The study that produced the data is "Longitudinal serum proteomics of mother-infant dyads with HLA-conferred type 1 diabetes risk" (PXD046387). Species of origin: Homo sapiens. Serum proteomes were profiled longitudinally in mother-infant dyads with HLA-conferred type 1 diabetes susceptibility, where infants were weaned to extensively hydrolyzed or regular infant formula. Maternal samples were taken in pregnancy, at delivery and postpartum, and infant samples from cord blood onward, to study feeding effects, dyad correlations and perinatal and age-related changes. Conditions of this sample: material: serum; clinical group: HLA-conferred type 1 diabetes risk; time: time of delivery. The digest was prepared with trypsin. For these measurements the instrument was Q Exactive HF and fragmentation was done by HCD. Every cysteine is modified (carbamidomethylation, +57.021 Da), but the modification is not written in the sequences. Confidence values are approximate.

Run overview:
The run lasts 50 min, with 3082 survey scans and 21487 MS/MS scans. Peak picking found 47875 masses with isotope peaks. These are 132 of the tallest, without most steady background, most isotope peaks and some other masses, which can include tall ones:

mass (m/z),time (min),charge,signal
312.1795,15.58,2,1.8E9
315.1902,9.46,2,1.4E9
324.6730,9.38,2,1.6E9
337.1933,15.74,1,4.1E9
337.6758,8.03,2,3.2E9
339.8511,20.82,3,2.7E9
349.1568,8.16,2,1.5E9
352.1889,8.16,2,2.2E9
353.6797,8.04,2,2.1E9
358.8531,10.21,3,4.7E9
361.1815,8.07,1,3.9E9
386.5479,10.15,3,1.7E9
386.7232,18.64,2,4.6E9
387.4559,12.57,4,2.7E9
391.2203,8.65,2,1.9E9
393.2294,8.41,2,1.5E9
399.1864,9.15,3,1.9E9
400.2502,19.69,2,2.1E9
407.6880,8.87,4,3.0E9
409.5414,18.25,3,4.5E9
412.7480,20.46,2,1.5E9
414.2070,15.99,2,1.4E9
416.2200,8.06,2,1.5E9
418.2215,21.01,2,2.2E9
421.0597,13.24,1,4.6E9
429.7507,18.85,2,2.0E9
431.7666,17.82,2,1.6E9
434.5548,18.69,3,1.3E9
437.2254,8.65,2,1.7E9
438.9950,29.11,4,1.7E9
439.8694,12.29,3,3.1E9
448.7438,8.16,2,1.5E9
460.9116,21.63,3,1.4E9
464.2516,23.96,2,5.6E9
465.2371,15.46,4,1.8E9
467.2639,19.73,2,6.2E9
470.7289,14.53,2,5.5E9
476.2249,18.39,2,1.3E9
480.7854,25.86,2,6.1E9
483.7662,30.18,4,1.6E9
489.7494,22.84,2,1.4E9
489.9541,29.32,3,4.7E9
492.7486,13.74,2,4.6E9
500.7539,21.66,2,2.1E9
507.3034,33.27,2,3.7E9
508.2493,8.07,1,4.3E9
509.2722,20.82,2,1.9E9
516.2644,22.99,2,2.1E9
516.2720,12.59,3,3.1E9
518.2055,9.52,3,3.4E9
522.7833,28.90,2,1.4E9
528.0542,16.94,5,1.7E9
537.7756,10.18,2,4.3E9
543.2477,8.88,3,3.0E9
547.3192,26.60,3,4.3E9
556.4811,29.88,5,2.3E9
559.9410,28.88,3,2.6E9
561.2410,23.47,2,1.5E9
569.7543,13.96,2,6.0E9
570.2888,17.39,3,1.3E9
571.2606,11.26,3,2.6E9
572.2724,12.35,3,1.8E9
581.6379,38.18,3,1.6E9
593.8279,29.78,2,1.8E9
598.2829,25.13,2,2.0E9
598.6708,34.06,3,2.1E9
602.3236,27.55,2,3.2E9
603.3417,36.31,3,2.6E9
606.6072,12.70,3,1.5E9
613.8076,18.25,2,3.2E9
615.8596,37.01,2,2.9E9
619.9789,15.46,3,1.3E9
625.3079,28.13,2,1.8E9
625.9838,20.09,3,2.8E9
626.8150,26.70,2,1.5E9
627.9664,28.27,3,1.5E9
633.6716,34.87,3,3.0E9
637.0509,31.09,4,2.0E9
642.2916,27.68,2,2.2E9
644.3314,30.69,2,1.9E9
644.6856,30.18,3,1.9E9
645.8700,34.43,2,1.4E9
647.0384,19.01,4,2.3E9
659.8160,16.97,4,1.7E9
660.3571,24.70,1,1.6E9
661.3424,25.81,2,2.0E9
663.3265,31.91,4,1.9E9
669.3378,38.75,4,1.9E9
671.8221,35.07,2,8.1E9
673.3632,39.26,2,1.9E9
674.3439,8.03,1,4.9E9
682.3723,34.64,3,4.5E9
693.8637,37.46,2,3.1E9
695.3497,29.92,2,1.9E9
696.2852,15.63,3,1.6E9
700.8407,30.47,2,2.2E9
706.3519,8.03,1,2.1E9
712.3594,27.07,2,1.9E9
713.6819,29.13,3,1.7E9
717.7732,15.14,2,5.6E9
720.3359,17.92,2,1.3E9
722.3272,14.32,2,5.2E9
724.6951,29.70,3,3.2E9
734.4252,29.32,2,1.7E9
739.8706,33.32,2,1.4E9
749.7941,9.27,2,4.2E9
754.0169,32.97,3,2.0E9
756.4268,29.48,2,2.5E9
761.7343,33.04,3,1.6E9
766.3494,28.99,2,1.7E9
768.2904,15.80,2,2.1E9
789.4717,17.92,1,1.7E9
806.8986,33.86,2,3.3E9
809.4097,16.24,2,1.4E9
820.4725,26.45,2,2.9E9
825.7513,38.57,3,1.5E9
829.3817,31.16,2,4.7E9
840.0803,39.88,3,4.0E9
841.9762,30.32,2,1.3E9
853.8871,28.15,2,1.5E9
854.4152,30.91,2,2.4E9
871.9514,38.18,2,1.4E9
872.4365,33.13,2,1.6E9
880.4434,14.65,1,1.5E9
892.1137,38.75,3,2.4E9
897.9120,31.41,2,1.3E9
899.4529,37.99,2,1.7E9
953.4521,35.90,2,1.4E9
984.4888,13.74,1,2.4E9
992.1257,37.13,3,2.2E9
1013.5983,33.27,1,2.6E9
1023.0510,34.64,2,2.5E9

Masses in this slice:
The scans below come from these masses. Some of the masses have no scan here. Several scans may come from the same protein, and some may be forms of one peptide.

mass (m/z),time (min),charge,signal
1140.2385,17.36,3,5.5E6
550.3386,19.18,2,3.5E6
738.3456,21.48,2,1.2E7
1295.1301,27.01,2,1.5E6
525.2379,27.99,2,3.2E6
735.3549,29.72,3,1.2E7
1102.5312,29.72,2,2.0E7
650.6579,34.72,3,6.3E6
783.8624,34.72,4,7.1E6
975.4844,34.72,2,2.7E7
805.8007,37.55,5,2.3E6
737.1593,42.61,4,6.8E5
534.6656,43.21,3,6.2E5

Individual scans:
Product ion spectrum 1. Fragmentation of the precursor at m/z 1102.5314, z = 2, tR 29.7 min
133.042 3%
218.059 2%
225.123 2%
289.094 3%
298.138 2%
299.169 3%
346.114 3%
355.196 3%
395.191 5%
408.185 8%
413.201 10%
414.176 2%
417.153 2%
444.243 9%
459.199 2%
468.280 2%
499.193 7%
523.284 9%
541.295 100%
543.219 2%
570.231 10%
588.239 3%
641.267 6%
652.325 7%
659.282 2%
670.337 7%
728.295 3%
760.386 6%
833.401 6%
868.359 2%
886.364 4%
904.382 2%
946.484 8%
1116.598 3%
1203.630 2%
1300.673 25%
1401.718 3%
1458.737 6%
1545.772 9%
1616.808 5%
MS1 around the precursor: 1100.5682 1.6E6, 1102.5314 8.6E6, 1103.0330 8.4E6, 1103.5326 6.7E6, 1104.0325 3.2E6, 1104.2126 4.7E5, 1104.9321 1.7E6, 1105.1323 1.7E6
Candidates: {"ELGCGAASGTPSGILYEPPAEK": 0.99}
Fragment matches: 444.243 -> y4, 541.295 -> y5, 670.337 -> y6, 833.401 -> y7, 946.484 -> y8, 1116.598 -> y10, 1203.630 -> y11, 1300.673 -> y12, 1401.718 -> y13, 1458.737 -> y14, 1545.772 -> y15, 1616.808 -> y16, 588.239 -> b6, 659.282 -> b7, 904.382 -> b10, 523.284 -> y5-H2O, 652.325 -> y6-H2O, 225.123 -> b2-H2O, 499.193 -> b5-H2O, 570.231 -> b6-H2O, 641.267 -> b7-H2O, 728.295 -> b8-H2O, 886.364 -> b10-H2O, 218.059 -> internal GC, 289.094 -> internal CGA, 298.138 -> internal PAE, 346.114 -> internal GCGA, 355.196 -> internal PSGI, 395.191 -> internal EPPA, 468.280 -> internal PSGIL, 133.042 -> immonium C(cam)

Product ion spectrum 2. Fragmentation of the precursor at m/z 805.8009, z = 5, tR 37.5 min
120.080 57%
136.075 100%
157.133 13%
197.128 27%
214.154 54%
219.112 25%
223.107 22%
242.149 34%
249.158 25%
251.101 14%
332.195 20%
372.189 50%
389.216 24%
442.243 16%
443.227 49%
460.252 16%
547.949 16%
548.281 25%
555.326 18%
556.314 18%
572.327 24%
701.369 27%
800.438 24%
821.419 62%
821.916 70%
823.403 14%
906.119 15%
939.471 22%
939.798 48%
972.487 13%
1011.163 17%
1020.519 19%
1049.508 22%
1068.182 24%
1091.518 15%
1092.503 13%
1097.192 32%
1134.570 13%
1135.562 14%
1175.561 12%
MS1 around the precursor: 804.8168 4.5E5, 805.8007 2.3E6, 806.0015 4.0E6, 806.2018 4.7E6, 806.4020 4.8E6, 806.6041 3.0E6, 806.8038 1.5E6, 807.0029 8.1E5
Candidates: {"QLFALYSGNDVTDISDDRFPKPPEIAN[+0.9840]GYVEHLFR": 0.25, "QLFALYSGN[+0.9840]DVTDISDDRFPKPPEIANGYVEHLFR": 0.10}
The doubt is over which residue is modified.
Fragment matches, assuming the first: 572.327 -> y4, 701.369 -> y5, 800.438 -> y6, 1020.519 -> y8, 1135.562 -> y9, 821.916 -> y14++, 548.281 -> y14+++, 906.119 -> y23+++, 939.798 -> y24+++, 1011.163 -> y26+++, 1068.182 -> y28+++, 1097.192 -> y29+++, 242.149 -> b2, 389.216 -> b3, 460.252 -> b4, 1134.570 -> y19-H2O++, 372.189 -> b3-NH3, 442.243 -> b4-H2O, 443.227 -> b4-NH3, 555.326 -> b5-H2O, 556.314 -> b5-NH3, 1091.518 -> b10-H2O, 1092.503 -> b10-NH3, 214.154 -> a2, 219.112 -> internal FA, 223.107 -> internal YS-CO, 251.101 -> internal YS, 332.195 -> internal LFA, 120.080 -> immonium F, 136.075 -> immonium Y

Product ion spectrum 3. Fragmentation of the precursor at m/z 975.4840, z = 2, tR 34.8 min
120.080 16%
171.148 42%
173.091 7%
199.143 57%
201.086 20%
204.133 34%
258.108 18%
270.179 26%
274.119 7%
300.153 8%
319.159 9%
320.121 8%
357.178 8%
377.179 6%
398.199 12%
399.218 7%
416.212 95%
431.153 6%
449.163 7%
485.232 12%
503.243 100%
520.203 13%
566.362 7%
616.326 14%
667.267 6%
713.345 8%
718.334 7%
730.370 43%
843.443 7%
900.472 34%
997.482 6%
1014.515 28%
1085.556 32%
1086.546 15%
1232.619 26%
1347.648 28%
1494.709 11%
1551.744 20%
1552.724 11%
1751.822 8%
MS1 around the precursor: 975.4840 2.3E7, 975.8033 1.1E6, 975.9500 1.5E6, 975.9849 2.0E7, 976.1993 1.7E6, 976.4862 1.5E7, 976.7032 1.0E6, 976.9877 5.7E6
Candidates: {"VVAEGFDFANGINISPDGK": 0.99}
Fragment matches: 204.133 -> y2, 319.159 -> y3, 416.212 -> y4, 503.243 -> y5, 616.326 -> y6, 730.370 -> y7, 843.443 -> y8, 900.472 -> y9, 1014.515 -> y10, 1085.556 -> y11, 1232.619 -> y12, 1347.648 -> y13, 1494.709 -> y14, 1551.744 -> y15, 1751.822 -> y17, 199.143 -> b2, 270.179 -> b3, 399.218 -> b4, 718.334 -> b7, 398.199 -> y4-H2O, 485.232 -> y5-H2O, 713.345 -> y7-NH3, 997.482 -> y10-NH3, 171.148 -> a2, 173.091 -> internal AE-CO, 201.086 -> internal AE, 258.108 -> internal AEG, 300.153 -> internal VAE, 320.121 -> internal GFD, 449.163 -> internal EGFD, 120.080 -> immonium F

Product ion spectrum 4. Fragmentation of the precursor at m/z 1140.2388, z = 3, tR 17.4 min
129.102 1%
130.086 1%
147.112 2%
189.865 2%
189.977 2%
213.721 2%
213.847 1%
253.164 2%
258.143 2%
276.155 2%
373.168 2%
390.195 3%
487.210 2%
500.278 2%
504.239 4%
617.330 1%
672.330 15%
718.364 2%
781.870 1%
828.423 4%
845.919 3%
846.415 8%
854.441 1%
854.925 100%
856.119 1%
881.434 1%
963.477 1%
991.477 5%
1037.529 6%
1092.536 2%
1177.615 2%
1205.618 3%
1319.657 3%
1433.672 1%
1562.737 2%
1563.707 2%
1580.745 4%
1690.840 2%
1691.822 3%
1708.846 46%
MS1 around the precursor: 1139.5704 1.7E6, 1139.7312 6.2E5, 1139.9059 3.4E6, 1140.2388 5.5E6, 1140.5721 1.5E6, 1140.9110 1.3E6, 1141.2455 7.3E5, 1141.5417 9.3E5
Candidates: unassigned

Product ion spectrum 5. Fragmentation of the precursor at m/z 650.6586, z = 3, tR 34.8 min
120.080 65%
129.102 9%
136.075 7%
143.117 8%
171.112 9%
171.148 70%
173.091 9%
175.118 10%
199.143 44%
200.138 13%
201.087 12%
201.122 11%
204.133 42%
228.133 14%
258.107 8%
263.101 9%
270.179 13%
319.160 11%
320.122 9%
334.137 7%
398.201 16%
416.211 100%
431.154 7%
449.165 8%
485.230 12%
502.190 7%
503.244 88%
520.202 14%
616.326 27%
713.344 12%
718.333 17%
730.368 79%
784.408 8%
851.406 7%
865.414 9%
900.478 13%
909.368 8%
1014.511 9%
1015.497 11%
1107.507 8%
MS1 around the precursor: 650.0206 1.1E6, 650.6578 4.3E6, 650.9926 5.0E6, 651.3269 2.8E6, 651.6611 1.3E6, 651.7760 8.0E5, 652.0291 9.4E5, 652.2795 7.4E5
Same neutral mass as scan 3, at another charge and at about the same time. The peaks in common include that scan's y2, y3, y4, y5, y6, y7, y9 and y10.
Candidates: {"VVAEGFDFANGINISPDGK": 0.99}
Fragment matches: 204.133 -> y2, 319.160 -> y3, 416.211 -> y4, 503.244 -> y5, 616.326 -> y6, 730.368 -> y7, 900.478 -> y9, 1014.511 -> y10, 199.143 -> b2, 270.179 -> b3, 718.333 -> b7, 865.414 -> b8, 1107.507 -> b11, 129.102 -> y1-H2O, 398.201 -> y4-H2O, 485.230 -> y5-H2O, 713.344 -> y7-NH3, 171.148 -> a2, 143.117 -> internal VA-CO, 171.112 -> internal VA, 173.091 -> internal AE-CO, 200.138 -> internal IN-CO, 201.087 -> internal AE, 201.122 -> internal IS, 228.133 -> internal IN, 258.107 -> internal AEG, 263.101 -> internal FD, 320.122 -> internal GFD, 334.137 -> internal EGF, 449.165 -> internal EGFD, 120.080 -> immonium F

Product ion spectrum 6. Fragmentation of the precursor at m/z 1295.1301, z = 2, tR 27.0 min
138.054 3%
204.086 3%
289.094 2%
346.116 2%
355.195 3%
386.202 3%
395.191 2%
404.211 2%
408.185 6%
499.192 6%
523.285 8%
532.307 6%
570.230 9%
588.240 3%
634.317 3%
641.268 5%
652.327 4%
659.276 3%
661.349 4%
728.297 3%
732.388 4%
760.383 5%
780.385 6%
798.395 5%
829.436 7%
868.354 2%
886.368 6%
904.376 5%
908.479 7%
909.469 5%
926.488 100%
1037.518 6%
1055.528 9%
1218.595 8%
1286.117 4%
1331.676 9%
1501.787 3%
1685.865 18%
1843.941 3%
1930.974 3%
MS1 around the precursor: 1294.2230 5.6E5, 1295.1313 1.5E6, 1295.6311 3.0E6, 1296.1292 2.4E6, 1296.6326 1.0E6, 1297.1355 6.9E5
Against scan 1, the neutral mass is about 385.20 Da heavier. Shared peaks include that scan's b6, b7 and b10. Shifted by that mass: scan 1's y4 to 829.436 (y7 here), y5 to 926.488 (y8 here), y6 to 1055.528 (y9 here), y7 to 1218.595 (y10 here), y8 to 1331.676 (y11 here).
Candidates: {"ELGCGAASGTPSGILYEPPAEKEQK": 0.99}
Fragment matches: 404.211 -> y3, 532.307 -> y4, 661.349 -> y5, 732.388 -> y6, 829.436 -> y7, 926.488 -> y8, 1055.528 -> y9, 1218.595 -> y10, 1331.676 -> y11, 1501.787 -> y13, 1685.865 -> y15, 1843.941 -> y17, 1930.974 -> y18, 588.240 -> b6, 659.276 -> b7, 904.376 -> b10, 386.202 -> y3-H2O, 908.479 -> y8-H2O, 909.469 -> y8-NH3, 1037.518 -> y9-H2O, 499.192 -> b5-H2O, 570.230 -> b6-H2O, 641.268 -> b7-H2O, 728.297 -> b8-H2O, 886.368 -> b10-H2O, 1286.117 -> p-H2O++, 289.094 -> internal CGA, 346.116 -> internal GCGA, 355.195 -> internal PSGI, 395.191 -> internal EPPA, 523.285 -> internal PPAEK, 652.327 -> internal PPAEKE

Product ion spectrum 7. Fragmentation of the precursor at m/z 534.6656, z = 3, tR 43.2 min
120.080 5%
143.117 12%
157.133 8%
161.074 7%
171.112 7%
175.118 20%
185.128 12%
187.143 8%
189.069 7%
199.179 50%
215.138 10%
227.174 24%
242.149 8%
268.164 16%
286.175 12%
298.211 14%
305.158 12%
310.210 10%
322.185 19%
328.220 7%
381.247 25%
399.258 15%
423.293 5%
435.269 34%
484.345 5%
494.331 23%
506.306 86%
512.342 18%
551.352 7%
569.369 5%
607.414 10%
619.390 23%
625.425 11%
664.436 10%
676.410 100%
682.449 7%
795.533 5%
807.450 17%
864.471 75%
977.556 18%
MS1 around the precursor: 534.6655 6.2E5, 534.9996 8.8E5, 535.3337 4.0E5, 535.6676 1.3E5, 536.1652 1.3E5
Candidates: {"LIALTLLGMGLALFR": 0.98}
Fragment matches: 175.118 -> y1, 322.185 -> y2, 435.269 -> y3, 506.306 -> y4, 619.390 -> y5, 676.410 -> y6, 807.450 -> y7, 864.471 -> y8, 977.556 -> y9, 227.174 -> b2, 298.211 -> b3, 512.342 -> b5, 625.425 -> b6, 795.533 -> b8, 305.158 -> y2-NH3, 494.331 -> b5-H2O, 607.414 -> b6-H2O, 199.179 -> a2, 484.345 -> a5, 143.117 -> internal LG-CO, 157.133 -> internal IA-CO, 161.074 -> internal GM-CO, 171.112 -> internal LG, 185.128 -> internal IA, 187.143 -> internal LT-CO, 189.069 -> internal GM, 215.138 -> internal LT, 242.149 -> internal GLA, 268.164 -> internal ALT-H2O, 286.175 -> internal ALT, 310.210 -> internal LTL-H2O, 328.220 -> internal LTL, 399.258 -> internal IALT, 120.080 -> immonium F

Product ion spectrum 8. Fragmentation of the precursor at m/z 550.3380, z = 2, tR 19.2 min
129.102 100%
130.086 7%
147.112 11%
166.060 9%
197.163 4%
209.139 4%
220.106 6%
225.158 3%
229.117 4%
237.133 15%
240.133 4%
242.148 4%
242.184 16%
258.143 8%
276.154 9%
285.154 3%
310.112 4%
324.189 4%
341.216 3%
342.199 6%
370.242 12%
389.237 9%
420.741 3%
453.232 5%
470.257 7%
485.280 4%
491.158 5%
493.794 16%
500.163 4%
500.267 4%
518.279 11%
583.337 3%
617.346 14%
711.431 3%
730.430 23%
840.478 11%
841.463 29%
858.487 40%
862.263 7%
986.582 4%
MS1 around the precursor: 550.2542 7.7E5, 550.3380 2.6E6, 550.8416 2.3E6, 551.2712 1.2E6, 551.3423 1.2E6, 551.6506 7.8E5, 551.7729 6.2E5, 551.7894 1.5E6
Candidates: {"KP[+15.9949]VIEKIEK": 0.35, "LKNELLEIK": 0.20}
Different peptides fit this precursor.
Fragment matches, assuming the first: 147.112 -> y1, 276.154 -> y2, 389.237 -> y3, 242.148 -> b2, 341.216 -> b3, 583.337 -> b5, 711.431 -> b6, 129.102 -> y1-H2O, 130.086 -> y1-NH3, 258.143 -> y2-H2O, 324.189 -> b3-NH3

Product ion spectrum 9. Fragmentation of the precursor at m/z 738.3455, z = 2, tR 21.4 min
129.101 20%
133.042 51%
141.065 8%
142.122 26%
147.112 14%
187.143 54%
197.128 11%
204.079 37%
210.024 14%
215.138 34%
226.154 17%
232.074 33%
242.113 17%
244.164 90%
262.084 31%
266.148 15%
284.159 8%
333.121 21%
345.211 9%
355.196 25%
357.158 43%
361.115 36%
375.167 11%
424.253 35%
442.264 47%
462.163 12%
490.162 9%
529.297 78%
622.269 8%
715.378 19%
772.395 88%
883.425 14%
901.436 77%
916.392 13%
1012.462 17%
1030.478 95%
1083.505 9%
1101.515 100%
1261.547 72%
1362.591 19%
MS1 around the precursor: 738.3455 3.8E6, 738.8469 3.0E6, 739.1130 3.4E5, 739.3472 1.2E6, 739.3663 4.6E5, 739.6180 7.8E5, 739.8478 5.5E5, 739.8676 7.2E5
Candidates: {"ITCAEEGWSPTPK": 0.99}
Fragment matches: 147.112 -> y1, 244.164 -> y2, 345.211 -> y3, 442.264 -> y4, 529.297 -> y5, 715.378 -> y6, 772.395 -> y7, 901.436 -> y8, 1030.478 -> y9, 1101.515 -> y10, 1261.547 -> y11, 1362.591 -> y12, 215.138 -> b2, 375.167 -> b3, 129.101 -> y1-H2O, 226.154 -> y2-H2O, 424.253 -> y4-H2O, 883.425 -> y8-H2O, 1012.462 -> y9-H2O, 1083.505 -> y10-H2O, 622.269 -> y11-H2O++, 197.128 -> b2-H2O, 357.158 -> b3-H2O, 187.143 -> a2, 204.079 -> internal CA-CO, 232.074 -> internal CA, 262.084 -> internal TC, 333.121 -> internal TCA, 361.115 -> internal CAE, 462.163 -> internal TCAE, 133.042 -> immonium C(cam)

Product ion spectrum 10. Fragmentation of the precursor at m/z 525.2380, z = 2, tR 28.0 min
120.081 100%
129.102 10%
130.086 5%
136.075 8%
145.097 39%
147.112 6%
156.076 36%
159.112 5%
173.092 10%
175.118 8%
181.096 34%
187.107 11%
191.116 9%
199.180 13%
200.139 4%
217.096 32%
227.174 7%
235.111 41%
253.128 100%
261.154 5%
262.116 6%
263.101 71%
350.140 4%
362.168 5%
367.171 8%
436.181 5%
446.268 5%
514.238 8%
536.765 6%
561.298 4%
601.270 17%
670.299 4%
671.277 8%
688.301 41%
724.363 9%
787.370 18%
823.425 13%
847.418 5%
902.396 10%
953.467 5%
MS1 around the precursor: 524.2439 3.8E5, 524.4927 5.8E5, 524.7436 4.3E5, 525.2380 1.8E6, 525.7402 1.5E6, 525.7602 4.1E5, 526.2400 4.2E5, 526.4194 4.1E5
Candidates: {"FDVSSFNPH": 0.99}
Fragment matches: 156.076 -> y1, 253.128 -> y2, 367.171 -> y3, 514.238 -> y4, 601.270 -> y5, 688.301 -> y6, 787.370 -> y7, 902.396 -> y8, 263.101 -> b2, 362.168 -> b3, 350.140 -> y3-NH3, 671.277 -> y6-NH3, 159.112 -> internal VS-CO, 187.107 -> internal VS, 262.116 -> internal FN, 436.181 -> internal SSFN, 120.081 -> immonium F

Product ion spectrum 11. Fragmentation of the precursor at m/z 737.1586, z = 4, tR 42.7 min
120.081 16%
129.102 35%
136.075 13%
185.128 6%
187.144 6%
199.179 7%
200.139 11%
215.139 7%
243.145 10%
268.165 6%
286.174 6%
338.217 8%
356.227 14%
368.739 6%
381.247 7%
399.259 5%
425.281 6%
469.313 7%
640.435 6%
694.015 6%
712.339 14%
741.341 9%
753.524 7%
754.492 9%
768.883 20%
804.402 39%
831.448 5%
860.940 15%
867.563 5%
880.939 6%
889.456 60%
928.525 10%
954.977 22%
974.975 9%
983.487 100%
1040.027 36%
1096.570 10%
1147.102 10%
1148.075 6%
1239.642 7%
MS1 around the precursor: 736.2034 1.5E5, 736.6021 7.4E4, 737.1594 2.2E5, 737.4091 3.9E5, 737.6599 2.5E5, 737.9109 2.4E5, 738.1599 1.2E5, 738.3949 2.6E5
Candidates: {"[+43.0058]-AKLIALTLLGMGLALFRNHQSSYQTR": 0.50, "AK[+43.0058]LIALTLLGMGLALFRNHQSSYQTR": 0.35}
The doubt is over which residue is modified.
Fragment matches, assuming the first: 741.341 -> y6, 712.339 -> y11++, 768.883 -> y12++, 804.402 -> y13++, 860.940 -> y14++, 889.456 -> y15++, 954.977 -> y16++, 983.487 -> y17++, 1040.027 -> y18++, 1096.570 -> y19++, 1147.102 -> y20++, 243.145 -> b2, 356.227 -> b3, 469.313 -> b4, 867.563 -> b8, 880.939 -> y15-NH3++, 974.975 -> y17-NH3++, 338.217 -> b3-H2O, 368.739 -> b7-H2O++, 425.281 -> b8-H2O++, 185.128 -> internal IA, 187.144 -> internal LT-CO, 215.139 -> internal LT, 268.165 -> internal ALT-H2O, 286.174 -> internal ALT, 399.259 -> internal IALT, 120.081 -> immonium F, 136.075 -> immonium Y

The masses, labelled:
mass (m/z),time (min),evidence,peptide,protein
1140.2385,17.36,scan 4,unlabelled,-
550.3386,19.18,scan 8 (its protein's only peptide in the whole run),KP[+15.9949]VIEKIEK (only a guess),"TTN, if the peptide is right (rests on one peptide)"
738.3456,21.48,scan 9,ITCAEEGWSPTPK,CFHR2
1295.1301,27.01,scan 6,ELGCGAASGTPSGILYEPPAEKEQK,CD5L
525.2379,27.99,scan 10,FDVSSFNPH,PON1
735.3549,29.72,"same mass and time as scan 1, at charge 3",ELGCGAASGTPSGILYEPPAEK,CD5L
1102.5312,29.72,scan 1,ELGCGAASGTPSGILYEPPAEK,CD5L
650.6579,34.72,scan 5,VVAEGFDFANGINISPDGK,PON1
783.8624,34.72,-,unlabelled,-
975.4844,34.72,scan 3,VVAEGFDFANGINISPDGK,PON1
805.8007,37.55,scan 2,QLFALYSGNDVTDISDDRFPKPPEIAN[+0.9840]GYVEHLFR (only a guess),"HPR, if the peptide is right"
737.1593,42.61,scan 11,[+43.0058]-AKLIALTLLGMGLALFRNHQSSYQTR (site uncertain),PON1
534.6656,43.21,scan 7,LIALTLLGMGLALFR,PON1

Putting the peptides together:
- Scans 1 and 6: 2 peptides of CD5 antigen-like (CD5L, O43866). These scans cover residues 64-88 of its 347 residues.
- Scans 3, 5, 7, 10 and 11: 4 peptides of Serum paraoxonase/arylesterase 1 (PON1, P27169). These scans cover residues 2-27, 107-115 and 215-233 of its 355 residues.